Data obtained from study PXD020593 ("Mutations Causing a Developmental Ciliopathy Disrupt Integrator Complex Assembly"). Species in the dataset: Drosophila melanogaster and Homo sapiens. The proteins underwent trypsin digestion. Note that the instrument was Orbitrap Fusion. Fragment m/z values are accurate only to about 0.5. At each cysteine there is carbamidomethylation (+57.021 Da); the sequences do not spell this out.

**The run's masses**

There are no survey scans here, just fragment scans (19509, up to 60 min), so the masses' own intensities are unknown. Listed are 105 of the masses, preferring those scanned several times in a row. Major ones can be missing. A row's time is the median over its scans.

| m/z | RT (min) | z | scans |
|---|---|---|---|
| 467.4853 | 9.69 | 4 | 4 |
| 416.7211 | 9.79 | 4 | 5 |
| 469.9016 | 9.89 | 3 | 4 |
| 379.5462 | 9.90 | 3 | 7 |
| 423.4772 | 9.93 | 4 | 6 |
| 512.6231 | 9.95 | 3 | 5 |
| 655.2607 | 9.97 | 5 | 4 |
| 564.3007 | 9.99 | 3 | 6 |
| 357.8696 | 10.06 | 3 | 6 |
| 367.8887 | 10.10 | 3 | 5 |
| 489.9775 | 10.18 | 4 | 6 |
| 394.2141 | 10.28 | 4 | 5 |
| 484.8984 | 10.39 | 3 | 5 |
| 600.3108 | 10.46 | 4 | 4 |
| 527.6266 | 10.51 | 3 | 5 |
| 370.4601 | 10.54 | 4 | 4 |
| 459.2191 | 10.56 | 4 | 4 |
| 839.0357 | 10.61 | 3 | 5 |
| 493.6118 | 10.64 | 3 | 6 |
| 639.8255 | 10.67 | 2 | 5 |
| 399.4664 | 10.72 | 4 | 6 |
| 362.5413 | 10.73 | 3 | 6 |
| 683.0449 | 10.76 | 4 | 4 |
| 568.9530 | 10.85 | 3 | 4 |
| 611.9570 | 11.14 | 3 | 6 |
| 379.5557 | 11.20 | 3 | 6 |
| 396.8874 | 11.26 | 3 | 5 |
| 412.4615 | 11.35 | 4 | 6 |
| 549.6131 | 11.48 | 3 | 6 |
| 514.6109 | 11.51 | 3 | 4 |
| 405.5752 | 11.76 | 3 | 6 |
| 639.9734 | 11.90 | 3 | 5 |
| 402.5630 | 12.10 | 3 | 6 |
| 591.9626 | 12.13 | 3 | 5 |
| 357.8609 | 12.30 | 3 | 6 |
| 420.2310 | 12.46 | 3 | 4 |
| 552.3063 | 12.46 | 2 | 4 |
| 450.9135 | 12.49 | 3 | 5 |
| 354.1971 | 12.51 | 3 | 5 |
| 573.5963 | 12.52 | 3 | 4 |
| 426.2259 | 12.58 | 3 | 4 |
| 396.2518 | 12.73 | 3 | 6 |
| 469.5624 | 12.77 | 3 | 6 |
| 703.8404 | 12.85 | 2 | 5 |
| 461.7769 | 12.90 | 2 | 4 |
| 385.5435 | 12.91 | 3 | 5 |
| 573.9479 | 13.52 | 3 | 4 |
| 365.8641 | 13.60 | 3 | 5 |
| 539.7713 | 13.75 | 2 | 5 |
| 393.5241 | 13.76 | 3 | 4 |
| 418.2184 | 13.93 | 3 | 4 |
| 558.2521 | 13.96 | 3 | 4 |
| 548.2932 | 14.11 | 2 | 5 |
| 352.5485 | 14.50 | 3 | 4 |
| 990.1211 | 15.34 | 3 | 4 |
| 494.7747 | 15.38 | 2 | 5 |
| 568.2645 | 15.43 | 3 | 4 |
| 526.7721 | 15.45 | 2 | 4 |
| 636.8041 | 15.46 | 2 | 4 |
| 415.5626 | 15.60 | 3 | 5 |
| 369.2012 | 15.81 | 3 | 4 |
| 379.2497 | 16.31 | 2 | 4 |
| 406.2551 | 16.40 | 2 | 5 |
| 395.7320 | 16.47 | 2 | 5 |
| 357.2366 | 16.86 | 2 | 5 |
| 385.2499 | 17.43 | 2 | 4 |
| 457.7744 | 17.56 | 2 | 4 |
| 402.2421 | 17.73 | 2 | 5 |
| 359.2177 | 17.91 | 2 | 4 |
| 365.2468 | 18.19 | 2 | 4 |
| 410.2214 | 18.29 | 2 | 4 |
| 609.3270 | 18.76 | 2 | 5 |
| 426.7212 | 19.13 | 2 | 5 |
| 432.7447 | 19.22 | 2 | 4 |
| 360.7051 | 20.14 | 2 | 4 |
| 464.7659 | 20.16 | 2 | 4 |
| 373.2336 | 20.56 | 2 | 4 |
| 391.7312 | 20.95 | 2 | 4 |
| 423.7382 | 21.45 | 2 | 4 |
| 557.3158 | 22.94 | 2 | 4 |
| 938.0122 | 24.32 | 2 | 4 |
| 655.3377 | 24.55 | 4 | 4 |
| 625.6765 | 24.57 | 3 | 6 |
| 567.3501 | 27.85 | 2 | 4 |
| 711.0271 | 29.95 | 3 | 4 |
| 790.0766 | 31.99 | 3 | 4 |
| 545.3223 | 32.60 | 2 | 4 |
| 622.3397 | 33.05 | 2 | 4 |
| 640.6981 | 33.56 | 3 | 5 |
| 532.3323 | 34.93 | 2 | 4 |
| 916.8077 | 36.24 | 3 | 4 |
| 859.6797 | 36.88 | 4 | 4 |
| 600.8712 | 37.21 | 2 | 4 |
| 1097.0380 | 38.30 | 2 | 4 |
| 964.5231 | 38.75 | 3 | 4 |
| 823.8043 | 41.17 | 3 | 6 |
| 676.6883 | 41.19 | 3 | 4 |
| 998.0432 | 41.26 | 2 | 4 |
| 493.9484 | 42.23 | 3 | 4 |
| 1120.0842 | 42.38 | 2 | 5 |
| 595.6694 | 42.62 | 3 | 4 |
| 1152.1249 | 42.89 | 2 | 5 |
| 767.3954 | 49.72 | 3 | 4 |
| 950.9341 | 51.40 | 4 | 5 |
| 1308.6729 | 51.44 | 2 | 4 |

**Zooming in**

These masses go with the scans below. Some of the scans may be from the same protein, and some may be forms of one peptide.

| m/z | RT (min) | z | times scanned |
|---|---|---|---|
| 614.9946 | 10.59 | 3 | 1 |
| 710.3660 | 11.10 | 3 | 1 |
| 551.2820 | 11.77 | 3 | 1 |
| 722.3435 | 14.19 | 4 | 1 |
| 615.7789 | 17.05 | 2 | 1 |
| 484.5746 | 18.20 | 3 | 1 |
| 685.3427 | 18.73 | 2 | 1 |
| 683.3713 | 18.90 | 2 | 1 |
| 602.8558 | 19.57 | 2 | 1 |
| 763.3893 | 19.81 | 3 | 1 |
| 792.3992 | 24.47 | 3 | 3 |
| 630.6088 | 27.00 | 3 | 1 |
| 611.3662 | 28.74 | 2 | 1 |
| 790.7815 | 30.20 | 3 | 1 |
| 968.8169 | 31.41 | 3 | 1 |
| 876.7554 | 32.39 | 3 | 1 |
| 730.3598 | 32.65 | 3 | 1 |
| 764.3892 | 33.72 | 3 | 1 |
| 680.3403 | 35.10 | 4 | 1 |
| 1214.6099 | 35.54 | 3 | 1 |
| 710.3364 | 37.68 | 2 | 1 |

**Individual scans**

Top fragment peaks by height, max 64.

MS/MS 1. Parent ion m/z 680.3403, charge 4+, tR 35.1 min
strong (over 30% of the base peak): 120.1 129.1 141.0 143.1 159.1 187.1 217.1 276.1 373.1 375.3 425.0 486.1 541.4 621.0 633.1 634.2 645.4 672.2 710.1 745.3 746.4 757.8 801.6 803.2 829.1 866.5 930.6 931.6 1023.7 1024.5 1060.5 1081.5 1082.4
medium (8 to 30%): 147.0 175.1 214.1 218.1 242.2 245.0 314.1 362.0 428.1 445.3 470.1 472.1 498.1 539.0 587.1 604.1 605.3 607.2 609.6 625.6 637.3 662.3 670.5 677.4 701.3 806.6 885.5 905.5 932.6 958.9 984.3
Possible identities:
1. ADPFQLWEELAEAHPFLHNVAQR (confidence 99%)
Protein: Uncharacterized protein, isoform B (DS00797.6, Q0E8Q6, Drosophila melanogaster)
What each peak is: F immonium at 120.1 | W immonium at 159.1 | y1+ at 175.1 | b2+ at 187.1 | y5+ at 587.1 | y16+++ at 621.0 | y11++ at 645.4 | b6+ at 672.2 | y12++ at 710.1 | y13++ at 745.3 | y15++ at 866.5 | y8+ at 984.3 | y9+ at 1081.5 | y9+ M+1 at 1082.4

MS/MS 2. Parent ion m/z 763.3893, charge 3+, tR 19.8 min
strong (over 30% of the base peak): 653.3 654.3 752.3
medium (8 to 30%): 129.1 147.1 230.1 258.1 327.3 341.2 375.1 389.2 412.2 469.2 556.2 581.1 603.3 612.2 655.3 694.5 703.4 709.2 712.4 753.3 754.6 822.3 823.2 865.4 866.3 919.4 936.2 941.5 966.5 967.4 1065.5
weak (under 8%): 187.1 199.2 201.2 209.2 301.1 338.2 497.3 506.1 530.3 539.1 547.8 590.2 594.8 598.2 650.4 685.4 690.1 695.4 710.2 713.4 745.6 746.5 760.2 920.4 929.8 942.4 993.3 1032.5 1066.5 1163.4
Possible identities:
1. AHEDQQLNGTEVTIVPSGPPAK (confidence 99%)
Protein: Metastasis-associated protein MTA3 (MTA1-like, A0A0B4KG70, Drosophila melanogaster)
What each peak is: y1-H2O+ at 129.1 | y1+ at 147.1 | b2+ at 209.2 | y7++ at 327.3 | b3+ at 338.2 | y4+ at 412.2 | y5+ at 469.2 | b9++ at 497.3 | y6-NH3+ at 539.1 | b10++ at 547.8 | y6+ at 556.2 | b5+ at 581.1 | y12++ at 598.2 | b11-H2O++ at 603.3 | b11++ at 612.2 | y7+ at 653.3 | y7+ M+1 at 654.3 | b13-H2O++ at 703.4 | b6+ at 709.2 | b6+ M+1 at 710.2 | b13++ at 712.4 | y8+ at 752.3 | y8+ M+1 at 753.3 | b7+ at 822.3 | b7+ M+1 at 823.2 | y9+ at 865.4 | y9+ M+1 at 866.3 | b8-NH3+ at 919.4 | b8-NH3+ M+1 at 920.4 | b18-H2O++ at 929.8 | b8+ at 936.2 | y10+ at 966.5 | y10+ M+1 at 967.4 | b9+ at 993.3 | y11+ at 1065.5 | y11+ M+1 at 1066.5

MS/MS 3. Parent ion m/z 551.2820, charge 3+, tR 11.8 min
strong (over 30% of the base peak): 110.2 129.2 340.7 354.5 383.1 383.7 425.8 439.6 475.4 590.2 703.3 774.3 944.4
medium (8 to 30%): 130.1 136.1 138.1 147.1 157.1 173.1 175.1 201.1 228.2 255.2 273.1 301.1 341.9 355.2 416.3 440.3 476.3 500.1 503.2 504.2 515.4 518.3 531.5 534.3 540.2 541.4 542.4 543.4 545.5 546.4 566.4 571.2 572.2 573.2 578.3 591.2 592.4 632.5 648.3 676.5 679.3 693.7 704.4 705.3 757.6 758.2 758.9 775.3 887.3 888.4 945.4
Possible identities:
1. HYAQAHGIAISSGSPR (confidence 99%)
Protein: Metastasis-associated protein MTA3 (MTA1-like, A0A0B4KG70, Drosophila melanogaster)
What each peak is: H immonium at 110.2 | Y immonium at 136.1 | y1-H2O+ at 157.1 | y1+ at 175.1 | a2+ at 273.1 | b2+ at 301.1 | b6++ at 354.5 | b7++ at 383.1 | y4+ at 416.3 | b8++ at 439.6 | b9++ at 475.4 | b4+ at 500.1 | y5+ at 503.2 | y5+ M+1 at 504.2 | y11++ at 541.4 | precursor-H2O+++ at 545.5 | b11-H2O++ at 566.4 | b5+ at 571.2 | y6+ at 590.2 | y6+ M+1 at 591.2 | y14++ at 676.5 | y7+ at 703.3 | y7+ M+1 at 704.4 | y8+ at 774.3 | y8+ M+1 at 775.3 | y10+ at 944.4 | y10+ M+1 at 945.4

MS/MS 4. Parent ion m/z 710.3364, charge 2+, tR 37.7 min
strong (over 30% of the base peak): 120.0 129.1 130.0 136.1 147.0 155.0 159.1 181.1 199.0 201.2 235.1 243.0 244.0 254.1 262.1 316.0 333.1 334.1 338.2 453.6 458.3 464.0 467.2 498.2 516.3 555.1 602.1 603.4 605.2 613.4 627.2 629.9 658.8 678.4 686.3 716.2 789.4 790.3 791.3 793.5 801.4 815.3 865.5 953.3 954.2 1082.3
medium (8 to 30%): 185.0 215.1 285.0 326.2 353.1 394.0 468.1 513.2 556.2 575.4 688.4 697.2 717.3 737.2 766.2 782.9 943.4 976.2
Possible identities:
1. (pyro)-QIIEYYYMWK (confidence 99%)
Protein: Metastasis-associated protein MTA3 (MTA1-like, A0A0B4KG70, Drosophila melanogaster)
What each peak is: Y immonium at 136.1 | y1+ at 147.0 | W immonium at 159.1 | y2+ at 333.1 | b3+ at 338.2 | y3+ at 464.0 | b4+ at 467.2 | b4+ M+1 at 468.1 | y4+ at 627.2 | y5+ at 790.3 | y5+ M+1 at 791.3 | y6+ at 953.3 | y6+ M+1 at 954.2 | y7+ at 1082.3

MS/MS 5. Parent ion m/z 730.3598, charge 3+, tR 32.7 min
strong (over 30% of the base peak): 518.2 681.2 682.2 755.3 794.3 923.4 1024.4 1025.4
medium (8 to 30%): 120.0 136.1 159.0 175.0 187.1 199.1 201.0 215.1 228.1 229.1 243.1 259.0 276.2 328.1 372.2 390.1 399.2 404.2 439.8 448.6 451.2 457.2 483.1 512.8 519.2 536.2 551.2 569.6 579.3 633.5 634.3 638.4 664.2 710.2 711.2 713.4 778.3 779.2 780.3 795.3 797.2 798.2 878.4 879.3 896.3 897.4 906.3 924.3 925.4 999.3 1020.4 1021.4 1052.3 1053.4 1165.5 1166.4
Possible identities:
1. DVVHQMSVQLEELYNGATR (confidence 99%)
Protein: DnaJ-like-2, isoform A (Droj2, Q9VFV9, Drosophila melanogaster)
What each peak is: Y immonium at 136.1 | y1+ at 175.0 | a2+ at 187.1 | b2+ at 215.1 | y2-NH3+ at 259.0 | y2+ at 276.2 | b7++ at 399.2 | y4+ at 404.2 | b8++ at 448.6 | b4+ at 451.2 | b9++ at 512.8 | y5+ at 518.2 | y5+ M+1 at 519.2 | a5+ at 551.2 | b5+ at 579.3 | y6+ at 681.2 | y6+ M+1 at 682.2 | b6+ at 710.2 | b13++ at 755.3 | b7-H2O+ at 779.2 | y7+ at 794.3 | y7+ M+1 at 795.3 | b7+ at 797.2 | b7+ M+1 at 798.2 | b8+ at 896.3 | b8+ M+1 at 897.4 | y8+ at 923.4 | y8+ M+1 at 924.3 | b9+ at 1024.4 | b9+ M+1 at 1025.4 | y9+ at 1052.3 | y9+ M+1 at 1053.4 | y10+ at 1165.5 | y10+ M+1 at 1166.4

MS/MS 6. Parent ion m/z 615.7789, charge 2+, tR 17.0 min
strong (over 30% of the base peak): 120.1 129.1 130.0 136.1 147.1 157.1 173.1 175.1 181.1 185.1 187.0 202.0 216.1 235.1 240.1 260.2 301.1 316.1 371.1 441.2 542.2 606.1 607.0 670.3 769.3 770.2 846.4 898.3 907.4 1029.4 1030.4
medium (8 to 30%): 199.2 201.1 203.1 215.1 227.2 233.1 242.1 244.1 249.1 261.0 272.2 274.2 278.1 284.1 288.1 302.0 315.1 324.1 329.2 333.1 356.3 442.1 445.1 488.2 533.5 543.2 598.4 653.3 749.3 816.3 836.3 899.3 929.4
Possible identities:
1. SNMEVQTYMK (confidence 99%)
Protein: Brahma associated protein 55kD (Bap55, Q7K012, Drosophila melanogaster)
What each peak is: y1-H2O+ at 129.1 | Y immonium at 136.1 | y1+ at 147.1 | b2+ at 202.0 | y2-H2O+ at 260.2 | y2+ at 278.1 | b3-H2O+ at 315.1 | b3-NH3+ at 316.1 | b3+ at 333.1 | y3+ at 441.2 | b4-NH3+ at 445.1 | y4+ at 542.2 | precursor-H2O++ at 607.0 | y5-NH3+ at 653.3 | y5+ at 670.3 | y6+ at 769.3 | y6+ M+1 at 770.2 | y7+ at 898.3 | y7+ M+1 at 899.3 | y8+ at 1029.4

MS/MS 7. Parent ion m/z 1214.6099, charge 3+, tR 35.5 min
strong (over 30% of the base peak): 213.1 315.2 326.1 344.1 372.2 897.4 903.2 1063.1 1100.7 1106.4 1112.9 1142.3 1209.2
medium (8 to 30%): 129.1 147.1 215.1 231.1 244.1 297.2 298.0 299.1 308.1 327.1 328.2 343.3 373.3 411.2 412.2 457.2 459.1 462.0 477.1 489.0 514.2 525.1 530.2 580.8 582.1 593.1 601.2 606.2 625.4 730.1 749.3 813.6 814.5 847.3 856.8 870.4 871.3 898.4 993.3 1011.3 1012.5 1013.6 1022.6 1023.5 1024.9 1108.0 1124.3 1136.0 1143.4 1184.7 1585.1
Possible identities:
1. ETIIPDLYKDLLDEEDIEKNIMNPAEEVGPAK (confidence 90%)
Protein: GM15303p (Polr1G, Q9V493, Drosophila melanogaster)
What each peak is: y1+ at 147.1 | b2-H2O+ at 213.1 | b2+ at 231.1 | y3-H2O+ at 297.2 | y3+ at 315.2 | b3-H2O+ at 326.1 | b3+ at 344.1 | y4+ at 372.2 | y4+ M+1 at 373.3 | b4+ at 457.2 | y16+++ at 580.8 | y14++ at 749.3 | y16++ at 870.4 | y9+ at 897.4 | y9+ M+1 at 898.4 | y10+ at 1011.3 | b30+++ or y11+ at 1142.3

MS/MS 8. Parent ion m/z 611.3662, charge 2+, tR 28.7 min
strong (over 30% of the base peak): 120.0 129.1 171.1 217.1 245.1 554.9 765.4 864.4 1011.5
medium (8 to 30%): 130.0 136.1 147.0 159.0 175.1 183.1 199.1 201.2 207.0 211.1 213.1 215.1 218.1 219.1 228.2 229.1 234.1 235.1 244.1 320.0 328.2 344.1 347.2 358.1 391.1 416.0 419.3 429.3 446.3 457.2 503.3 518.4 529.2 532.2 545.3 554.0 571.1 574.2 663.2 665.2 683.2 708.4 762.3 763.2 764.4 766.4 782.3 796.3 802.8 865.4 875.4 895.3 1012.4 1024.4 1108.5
Possible identities:
1. IPFVGYVVISK (confidence 99%)
Protein: GM15303p (Polr1G, Q9V493, Drosophila melanogaster)
What each peak is: F immonium at 120.0 | y1-H2O+ at 129.1 | Y immonium at 136.1 | y1+ at 147.0 | a2+ at 183.1 | b2+ at 211.1 | y2+ at 234.1 | y3+ at 347.2 | b3+ at 358.1 | y4+ at 446.3 | b4+ at 457.2 | y5+ at 545.3 | y10++ at 554.9 | y6+ at 708.4 | y7+ at 765.4 | y7+ M+1 at 766.4 | y8+ at 864.4 | y8+ M+1 at 865.4 | b8+ at 875.4 | y9+ at 1011.5 | y9+ M+1 at 1012.4 | y10+ at 1108.5

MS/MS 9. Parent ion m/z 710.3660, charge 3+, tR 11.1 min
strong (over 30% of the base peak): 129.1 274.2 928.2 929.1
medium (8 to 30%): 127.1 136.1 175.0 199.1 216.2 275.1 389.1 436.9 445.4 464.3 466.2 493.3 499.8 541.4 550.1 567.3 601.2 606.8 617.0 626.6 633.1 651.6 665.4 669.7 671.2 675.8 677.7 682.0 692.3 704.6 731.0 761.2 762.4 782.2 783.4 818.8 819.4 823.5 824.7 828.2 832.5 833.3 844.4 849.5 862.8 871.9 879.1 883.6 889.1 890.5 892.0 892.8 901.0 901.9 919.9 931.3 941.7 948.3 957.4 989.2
Possible identities:
1. SKLHTTTQTLEQKEDDVR (confidence 99%)
Protein: GM15303p (Polr1G, Q9V493, Drosophila melanogaster)
What each peak is: y1+ at 175.0 | b2+ at 216.2 | y2+ at 274.2 | y3+ at 389.1 | y7++ at 445.4 | b4+ at 466.2 | b9++ or b13+++ at 499.8 | b5+ at 567.3 | y10++ at 617.0 | y5+ at 633.1 | precursor-H2O+++ at 704.6 | y6+ at 761.2 | y6+ M+1 at 762.4 | y14++ at 832.5 | y15++ at 901.0 | b16++ at 928.2 | y16++ at 957.4

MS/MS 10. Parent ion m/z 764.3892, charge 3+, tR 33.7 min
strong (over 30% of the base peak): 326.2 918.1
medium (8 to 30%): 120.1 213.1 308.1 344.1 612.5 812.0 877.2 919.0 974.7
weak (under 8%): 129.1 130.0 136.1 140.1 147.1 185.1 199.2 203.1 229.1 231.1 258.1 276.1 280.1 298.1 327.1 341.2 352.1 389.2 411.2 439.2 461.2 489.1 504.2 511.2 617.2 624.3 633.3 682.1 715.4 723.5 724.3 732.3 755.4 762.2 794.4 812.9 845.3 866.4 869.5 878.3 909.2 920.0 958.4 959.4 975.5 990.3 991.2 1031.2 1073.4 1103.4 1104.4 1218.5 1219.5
Relative to scan 7, the neutral mass is about 1350.66 Da lighter. Shared peaks include scan 7's b2+, b3+ and y1+.
Possible identities:
1. ETIIPDLYKDLLDEEDIEK (confidence 99%)
Protein: GM15303p (Polr1G, Q9V493, Drosophila melanogaster)
What each peak is: Y immonium at 136.1 | y1+ at 147.1 | a2+ at 203.1 | b2-H2O+ at 213.1 | b2+ at 231.1 | y2-H2O+ at 258.1 | y2+ at 276.1 | y5-H2O++ at 308.1 | b3-H2O+ at 326.2 | b3+ at 344.1 | y3+ at 389.2 | y4+ at 504.2 | y15+++ at 612.5 | y5+ at 633.3 | y12++ at 755.4 | y13++ at 812.0 | y14++ at 869.5 | y7+ at 877.2 | y7+ M+1 at 878.3 | y15++ at 918.1 | y16++ at 974.7 | y8+ at 990.3 | y8+ M+1 at 991.2 | y17++ at 1031.2 | y9+ at 1103.4 | y10+ at 1218.5 | y10+ M+1 at 1219.5

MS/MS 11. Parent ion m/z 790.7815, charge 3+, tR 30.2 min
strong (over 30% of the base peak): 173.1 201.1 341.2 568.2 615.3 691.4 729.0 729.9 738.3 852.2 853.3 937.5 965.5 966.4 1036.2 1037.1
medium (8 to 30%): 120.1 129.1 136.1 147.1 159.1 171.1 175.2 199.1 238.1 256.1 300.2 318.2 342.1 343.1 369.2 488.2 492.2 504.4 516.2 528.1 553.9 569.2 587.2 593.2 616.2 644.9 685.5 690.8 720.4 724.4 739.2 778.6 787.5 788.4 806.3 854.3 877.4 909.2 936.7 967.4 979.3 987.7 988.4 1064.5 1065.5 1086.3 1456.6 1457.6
Possible identities:
1. SIVPTGIFVPASHVINGLPQPAR (confidence 99%)
Protein: Protein apterous (ap, P29673, Drosophila melanogaster)
What each peak is: F immonium at 120.1 | a2+ at 173.1 | y1+ at 175.2 | b4++ at 199.1 | b2+ at 201.1 | b3+ at 300.2 | y6++ at 341.2 | y3+ at 343.1 | a4+ at 369.2 | y5+ at 568.2 | y5+ M+1 at 569.2 | y12++ or b13-H2O++ at 644.9 | y20+++ at 691.4 | y21+++ at 724.4 | y14++ at 729.0 | y7+ at 738.3 | y7+ M+1 at 739.2 | y15++ at 778.6 | y16++ or y8+ at 852.2 | y9+ at 965.5 | y19++ at 987.7 | y20++ at 1036.2 | y10+ at 1064.5 | y14+ at 1456.6 | y14+ M+1 at 1457.6

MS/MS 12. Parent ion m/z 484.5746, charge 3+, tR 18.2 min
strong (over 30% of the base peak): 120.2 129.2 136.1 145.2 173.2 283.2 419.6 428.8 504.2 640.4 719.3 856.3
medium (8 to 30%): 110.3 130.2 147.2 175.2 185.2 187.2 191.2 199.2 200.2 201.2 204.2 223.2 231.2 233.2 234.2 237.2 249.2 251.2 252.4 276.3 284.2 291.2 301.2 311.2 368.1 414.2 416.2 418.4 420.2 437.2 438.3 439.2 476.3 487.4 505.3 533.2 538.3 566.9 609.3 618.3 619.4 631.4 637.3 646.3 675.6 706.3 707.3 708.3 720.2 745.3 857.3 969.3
Possible identities:
1. TAFYLHTNPMTR (confidence 99%)
Protein: Metastasis-associated protein MTA3 (MTA1-like, A0A0B4KG70, Drosophila melanogaster)
What each peak is: F immonium at 120.2 | Y immonium at 136.1 | a2+ at 145.2 | b2+ at 173.2 | y1+ at 175.2 | y3++ at 204.2 | y2+ at 276.3 | y7++ at 428.8 | y4+ at 504.2 | y4+ M+1 at 505.3 | y9++ at 566.9 | y5+ at 618.3 | y5+ M+1 at 619.4 | y10++ at 640.4 | y6+ at 719.3 | y6+ M+1 at 720.2 | y7+ at 856.3 | y7+ M+1 at 857.3 | y8+ at 969.3

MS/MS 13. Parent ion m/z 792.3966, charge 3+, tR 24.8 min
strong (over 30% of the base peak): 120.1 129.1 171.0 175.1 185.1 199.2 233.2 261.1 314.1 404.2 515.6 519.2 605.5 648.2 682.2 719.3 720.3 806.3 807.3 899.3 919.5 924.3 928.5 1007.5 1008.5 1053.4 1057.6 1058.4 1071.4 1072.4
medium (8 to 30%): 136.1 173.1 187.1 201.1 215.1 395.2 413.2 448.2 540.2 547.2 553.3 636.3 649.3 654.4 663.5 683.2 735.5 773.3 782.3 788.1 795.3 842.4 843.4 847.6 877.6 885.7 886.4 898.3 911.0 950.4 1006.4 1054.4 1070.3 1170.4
Compared with scan 5, this peptide measures about 186.11 Da heavier. The peaks in common include scan 5's y1+ and y4+. Moved by the same mass, divided by the ion's charge: that scan's b9++ to 605.5 (b11++ here).
Possible identities:
1. GKDVVHQMSVQLEELYN(deam)GATR (confidence 98%)
Protein: DnaJ-like-2, isoform A (Droj2, Q9VFV9, Drosophila melanogaster)
What each peak is: Y immonium at 136.1 | y1+ at 175.1 | b4++ at 201.1 | y4+ at 404.2 | b8++ at 448.2 | y5+ at 519.2 | b11++ at 605.5 | b6+ at 636.3 | y11++ at 648.2 | y6+ at 682.2 | y6+ M+1 at 683.2 | y20+++ at 773.3 | b14-NH3++ or b14-H2O++ at 782.3 | y7+ at 795.3 | y14++ at 806.3 | b15++ at 847.6 | y8+ at 924.3 | b18-NH3++ or b18-H2O++ at 1006.4 | y9+ at 1053.4 | y9+ M+1 at 1054.4

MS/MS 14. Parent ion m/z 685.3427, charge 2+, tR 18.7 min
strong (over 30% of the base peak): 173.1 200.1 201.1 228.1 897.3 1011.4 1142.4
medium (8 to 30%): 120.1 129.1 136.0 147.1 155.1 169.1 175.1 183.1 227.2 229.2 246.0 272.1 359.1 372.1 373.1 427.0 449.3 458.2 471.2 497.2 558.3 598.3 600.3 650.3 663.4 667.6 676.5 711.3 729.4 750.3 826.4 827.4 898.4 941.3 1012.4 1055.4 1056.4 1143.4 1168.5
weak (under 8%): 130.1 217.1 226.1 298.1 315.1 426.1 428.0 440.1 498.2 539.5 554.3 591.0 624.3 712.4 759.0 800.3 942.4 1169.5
Relative to scan 7, the neutral mass is about 2272.14 Da lighter. The peaks in common include scan 7's y1+, y3+, y4+, y9+ and y10+.
Possible identities:
1. NIMNPAEEVGPAK (confidence 99%)
Protein: GM15303p (Polr1G, Q9V493, Drosophila melanogaster)
What each peak is: y1-H2O+ at 129.1 | y1+ at 147.1 | a2+ at 200.1 | b2+ at 228.1 | y3-NH3+ at 298.1 | y3+ at 315.1 | b3+ at 359.1 | y4+ at 372.1 | y4+ M+1 at 373.1 | y9-H2O++ at 440.1 | y9++ at 449.3 | y5+ at 471.2 | y6+ at 600.3 | b6-NH3+ at 624.3 | precursor-H2O++ at 676.5 | y7-H2O+ at 711.3 | y7-H2O+ M+1 at 712.4 | y7+ at 729.4 | y8+ at 800.3 | y9+ at 897.3 | y9+ M+1 at 898.4 | y10+ at 1011.4 | y10+ M+1 at 1012.4 | b10+ at 1055.4 | y11+ at 1142.4 | y11+ M+1 at 1143.4

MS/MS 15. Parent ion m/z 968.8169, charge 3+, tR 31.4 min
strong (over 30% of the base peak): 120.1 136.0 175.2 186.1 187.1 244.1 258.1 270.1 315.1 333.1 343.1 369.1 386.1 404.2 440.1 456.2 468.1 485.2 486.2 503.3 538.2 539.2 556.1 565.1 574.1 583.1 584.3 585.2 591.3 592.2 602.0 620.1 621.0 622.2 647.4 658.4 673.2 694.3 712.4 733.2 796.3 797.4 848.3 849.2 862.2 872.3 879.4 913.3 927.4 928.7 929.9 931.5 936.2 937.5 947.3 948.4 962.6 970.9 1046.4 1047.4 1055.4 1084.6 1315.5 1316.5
Possible identities:
1. SSSAASTPTATLAGLATTPTAVVDLNDDEK (confidence 90%)
Protein: Metastasis-associated protein MTA3 (MTA1-like, A0A0B4KG70, Drosophila melanogaster)
What each peak is: b4-H2O+ at 315.1 | b4+ at 333.1 | b5-H2O+ at 386.1 | b5+ at 404.2 | y5+ at 620.1 | b16++ at 694.3 | y6+ at 733.2 | y7+ at 848.3 | y7+ M+1 at 849.2 | b21++ at 929.9 | y8+ at 947.3 | y8+ M+1 at 948.4 | y9+ at 1046.4 | y9+ M+1 at 1047.4 | y12+ at 1315.5 | y12+ M+1 at 1316.5

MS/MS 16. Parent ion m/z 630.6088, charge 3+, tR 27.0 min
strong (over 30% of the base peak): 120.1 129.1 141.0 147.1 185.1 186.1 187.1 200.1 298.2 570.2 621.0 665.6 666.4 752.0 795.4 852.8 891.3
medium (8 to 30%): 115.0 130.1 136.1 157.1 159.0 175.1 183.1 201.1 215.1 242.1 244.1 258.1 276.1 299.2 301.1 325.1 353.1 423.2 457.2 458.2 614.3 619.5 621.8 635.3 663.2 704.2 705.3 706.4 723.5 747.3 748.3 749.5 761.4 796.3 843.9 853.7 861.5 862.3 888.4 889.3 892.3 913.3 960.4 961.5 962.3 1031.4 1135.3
Possible identities:
1. GGADSGDFRNPMDFFEK (confidence 99%)
Protein: DnaJ-like-2, isoform A (Droj2, Q9VFV9, Drosophila melanogaster)
What each peak is: b2+ at 115.0 | F immonium at 120.1 | y1-H2O+ at 129.1 | y1+ at 147.1 | y2-H2O+ at 258.1 | y2+ at 276.1 | b4+ at 301.1 | y3+ at 423.2 | y7++ at 457.2 | y4+ at 570.2 | y10++ at 665.6 | y11++ at 723.5 | y12++ at 752.0 | y13++ at 795.4 | y14++ at 852.8 | y15++ at 888.4 | y7+ at 913.3

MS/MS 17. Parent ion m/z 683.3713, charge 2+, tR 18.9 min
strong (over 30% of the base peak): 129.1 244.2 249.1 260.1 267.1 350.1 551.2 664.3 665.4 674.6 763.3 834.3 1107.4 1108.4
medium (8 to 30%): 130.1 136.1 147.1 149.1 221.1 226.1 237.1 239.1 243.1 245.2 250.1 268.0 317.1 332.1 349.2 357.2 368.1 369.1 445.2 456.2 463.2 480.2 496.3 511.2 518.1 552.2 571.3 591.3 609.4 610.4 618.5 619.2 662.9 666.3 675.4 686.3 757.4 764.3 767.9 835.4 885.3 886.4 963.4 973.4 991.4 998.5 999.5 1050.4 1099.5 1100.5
Possible identities:
1. EHTIQADLTLPK (confidence 99%)
Protein: GM15303p (Polr1G, Q9V493, Drosophila melanogaster)
What each peak is: y1-H2O+ at 129.1 | y1+ at 147.1 | y2-H2O+ at 226.1 | a2+ at 239.1 | y2+ at 244.2 | b2-H2O+ at 249.1 | b2+ at 267.1 | b3-H2O+ at 350.1 | y3+ at 357.2 | b3+ at 368.1 | b4-H2O+ at 463.2 | y5+ at 571.3 | b5-H2O+ at 591.3 | b5+ at 609.4 | b5+ M+1 at 610.4 | precursor-H2O++ at 674.6 | y6+ at 686.3 | y7+ at 757.4 | y8+ at 885.3 | b9-H2O+ at 991.4 | y9+ at 998.5 | y9+ M+1 at 999.5 | y10+ at 1099.5

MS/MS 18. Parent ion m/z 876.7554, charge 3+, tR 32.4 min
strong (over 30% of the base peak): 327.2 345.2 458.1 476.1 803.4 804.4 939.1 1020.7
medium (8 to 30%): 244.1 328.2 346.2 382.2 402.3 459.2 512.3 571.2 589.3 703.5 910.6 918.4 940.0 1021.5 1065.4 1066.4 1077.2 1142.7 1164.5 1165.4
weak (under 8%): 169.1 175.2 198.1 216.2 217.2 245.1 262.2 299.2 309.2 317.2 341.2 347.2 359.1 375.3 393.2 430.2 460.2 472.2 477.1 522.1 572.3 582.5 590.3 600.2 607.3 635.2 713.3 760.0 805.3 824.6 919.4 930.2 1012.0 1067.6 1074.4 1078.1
Possible identities:
1. (ac)-SGGTMLYGGDEIGALVFDPGHHSLR (confidence 99%)
Protein: Brahma associated protein 55kD (Bap55, Q7K012, Drosophila melanogaster)
What each peak is: b2-H2O+ at 169.1 | y1+ at 175.2 | a3+ at 216.2 | b3+ at 244.1 | b4-H2O+ at 327.2 | b4+ at 345.2 | y3+ at 375.3 | y7++ at 402.3 | b5-H2O+ at 458.1 | b5-H2O+ M+1 at 459.2 | b5+ at 476.1 | b5+ M+1 at 477.1 | y4+ at 512.3 | b6-H2O+ at 571.2 | b6-H2O+ M+1 at 572.3 | b6+ at 589.3 | b6+ M+1 at 590.3 | y13++ at 703.5 | y14++ at 760.0 | y7+ at 803.4 | y7+ M+1 at 804.4 | y15++ at 824.6 | y17++ at 910.6 | y8+ at 918.4 | y8+ M+1 at 919.4 | y18++ at 939.1 | y19++ at 1020.7 | y9+ at 1065.4 | y9+ M+1 at 1066.4 | y20++ at 1077.2 | y21++ at 1142.7 | y10+ at 1164.5 | y10+ M+1 at 1165.4

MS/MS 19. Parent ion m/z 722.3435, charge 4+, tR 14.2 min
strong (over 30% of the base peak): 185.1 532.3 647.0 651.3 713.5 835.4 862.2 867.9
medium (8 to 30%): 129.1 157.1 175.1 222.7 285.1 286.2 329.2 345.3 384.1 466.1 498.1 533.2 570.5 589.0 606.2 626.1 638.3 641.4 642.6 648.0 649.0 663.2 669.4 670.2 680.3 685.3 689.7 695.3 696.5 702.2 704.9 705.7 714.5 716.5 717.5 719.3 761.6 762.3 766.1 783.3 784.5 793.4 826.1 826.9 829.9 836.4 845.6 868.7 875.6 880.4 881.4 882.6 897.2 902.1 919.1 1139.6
Possible identities:
1. SPTPPVAHQGSNQCGSAAGANNNHPLFR (confidence 99%)
Protein: Protein apterous (ap, P29673, Drosophila melanogaster)
What each peak is: a2+ or y1-H2O+ at 157.1 | y1+ at 175.1 | b2+ at 185.1 | b3+ at 286.2 | y4+ at 532.3 | y10++ at 570.5 | y12++ at 641.4 | y5-H2O+ or b13++ at 651.3 | y5+ at 669.4 | y14++ at 713.5 | y6+ at 783.3 | y15++ at 793.4 | y24+++ at 835.4 | y25+++ at 867.9 | y10+ at 1139.6

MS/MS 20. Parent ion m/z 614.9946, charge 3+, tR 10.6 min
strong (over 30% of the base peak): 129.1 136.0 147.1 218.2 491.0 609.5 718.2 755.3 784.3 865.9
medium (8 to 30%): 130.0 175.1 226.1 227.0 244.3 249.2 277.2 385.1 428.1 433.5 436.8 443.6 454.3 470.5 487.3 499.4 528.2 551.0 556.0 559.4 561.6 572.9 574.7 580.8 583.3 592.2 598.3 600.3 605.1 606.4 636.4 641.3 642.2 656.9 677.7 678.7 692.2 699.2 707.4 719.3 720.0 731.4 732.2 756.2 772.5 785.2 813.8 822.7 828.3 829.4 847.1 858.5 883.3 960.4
Possible identities:
1. RIEELNKNQTGNVEAK (confidence 99%)
Protein: Metastasis-associated protein MTA3 (MTA1-like, A0A0B4KG70, Drosophila melanogaster)
What each peak is: a1+ or y1-H2O+ at 129.1 | b2++ at 136.0 | y1+ at 147.1 | y2+ at 218.2 | b8++ at 499.4 | b4+ at 528.2 | b5+ at 641.3 | b11++ at 642.2 | b12++ at 699.2 | y7+ at 718.2 | y7+ M+1 at 719.3 | b6+ at 755.3 | b6+ M+1 at 756.2 | b7+ at 883.3 | y9+ at 960.4

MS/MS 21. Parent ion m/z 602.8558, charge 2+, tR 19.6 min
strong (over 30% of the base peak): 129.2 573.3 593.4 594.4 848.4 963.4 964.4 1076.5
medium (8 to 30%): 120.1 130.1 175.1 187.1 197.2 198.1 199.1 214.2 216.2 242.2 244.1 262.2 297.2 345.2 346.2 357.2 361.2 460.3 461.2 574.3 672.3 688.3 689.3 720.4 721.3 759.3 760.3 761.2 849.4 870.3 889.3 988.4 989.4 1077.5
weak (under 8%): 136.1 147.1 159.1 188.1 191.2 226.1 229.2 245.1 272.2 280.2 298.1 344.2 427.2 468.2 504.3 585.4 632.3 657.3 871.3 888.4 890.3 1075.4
Possible identities:
1. KIDQFLVVSR (confidence 99%)
Protein: Metastasis-associated protein MTA3 (MTA1-like, A0A0B4KG70, Drosophila melanogaster)
What each peak is: F immonium at 120.1 | y1+ at 175.1 | a2+ at 214.2 | b2+ at 242.2 | y2-H2O+ at 244.1 | y2+ at 262.2 | y3-NH3+ at 344.2 | b3+ at 357.2 | y3+ at 361.2 | y4+ at 460.3 | y4+ M+1 at 461.2 | b4-NH3+ at 468.2 | y5+ at 573.3 | y5+ M+1 at 574.3 | precursor-H2O++ at 593.4 | b5+ at 632.3 | y6+ at 720.4 | y6+ M+1 at 721.3 | y7+ at 848.4 | y7+ M+1 at 849.4 | y8+ at 963.4 | y8+ M+1 at 964.4 | y9+ at 1076.5 | y9+ M+1 at 1077.5

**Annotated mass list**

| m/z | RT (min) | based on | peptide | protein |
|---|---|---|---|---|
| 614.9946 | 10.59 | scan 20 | RIEELNKNQTGNVEAK | MTA1-like |
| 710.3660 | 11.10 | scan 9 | SKLHTTTQTLEQKEDDVR | Polr1G |
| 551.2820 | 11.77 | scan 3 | HYAQAHGIAISSGSPR | MTA1-like |
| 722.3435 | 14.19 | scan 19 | SPTPPVAHQGSNQCGSAAGANNNHPLFR | ap |
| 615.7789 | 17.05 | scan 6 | SNMEVQTYMK | Bap55 |
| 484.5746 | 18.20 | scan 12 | TAFYLHTNPMTR | MTA1-like |
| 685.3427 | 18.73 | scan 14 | NIMNPAEEVGPAK | Polr1G |
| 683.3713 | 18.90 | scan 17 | EHTIQADLTLPK | Polr1G |
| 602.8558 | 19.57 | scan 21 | KIDQFLVVSR | MTA1-like |
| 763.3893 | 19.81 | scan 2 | AHEDQQLNGTEVTIVPSGPPAK | MTA1-like |
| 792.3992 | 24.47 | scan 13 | GKDVVHQMSVQLEELYN(deam)GATR | Droj2 |
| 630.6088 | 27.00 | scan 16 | GGADSGDFRNPMDFFEK | Droj2 |
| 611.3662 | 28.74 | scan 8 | IPFVGYVVISK | Polr1G |
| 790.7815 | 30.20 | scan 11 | SIVPTGIFVPASHVINGLPQPAR | ap |
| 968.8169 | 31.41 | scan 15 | SSSAASTPTATLAGLATTPTAVVDLNDDEK | MTA1-like |
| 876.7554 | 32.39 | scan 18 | (ac)-SGGTMLYGGDEIGALVFDPGHHSLR | Bap55 |
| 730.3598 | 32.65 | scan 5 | DVVHQMSVQLEELYNGATR | Droj2 |
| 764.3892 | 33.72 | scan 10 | ETIIPDLYKDLLDEEDIEK | Polr1G |
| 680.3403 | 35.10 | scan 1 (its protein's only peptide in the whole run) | ADPFQLWEELAEAHPFLHNVAQR | Uncharacterized protein, isoform B (Q0E8Q6) (rests on one peptide) |
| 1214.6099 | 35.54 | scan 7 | ETIIPDLYKDLLDEEDIEKNIMNPAEEVGPAK | Polr1G |
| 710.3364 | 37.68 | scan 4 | (pyro)-QIIEYYYMWK | MTA1-like |

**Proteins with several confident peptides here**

- Scans 2, 3, 4, 12, 15, 20 and 21: 7 peptides of Metastasis-associated protein MTA3 (MTA1-like, A0A0B4KG70, Drosophila melanogaster). These scans cover residues 26-41, 274-283, 387-396, 513-542, 572-587, 594-605 and 744-765 of its 922 residues.
- Scans 5, 13 and 16: 3 peptides of DnaJ-like-2, isoform A (Droj2, Q9VFV9, Drosophila melanogaster). These scans cover residues 75-91 and 110-130 of its 403 residues.
- Scans 6 and 18: 2 peptides of Brahma associated protein 55kD (Bap55, Q7K012, Drosophila melanogaster). These scans cover residues 2-26 and 85-94 of its 425 residues.
- Scans 7, 8, 9, 10, 14 and 17: 6 peptides of GM15303p (Polr1G, Q9V493, Drosophila melanogaster). These scans cover residues 111-121, 134-145, 198-215 and 229-260 of its 279 residues.
- Scans 11 and 19: 2 peptides of Protein apterous (ap, P29673, Drosophila melanogaster). These scans cover residues 28-55 and 304-326 of its 469 residues.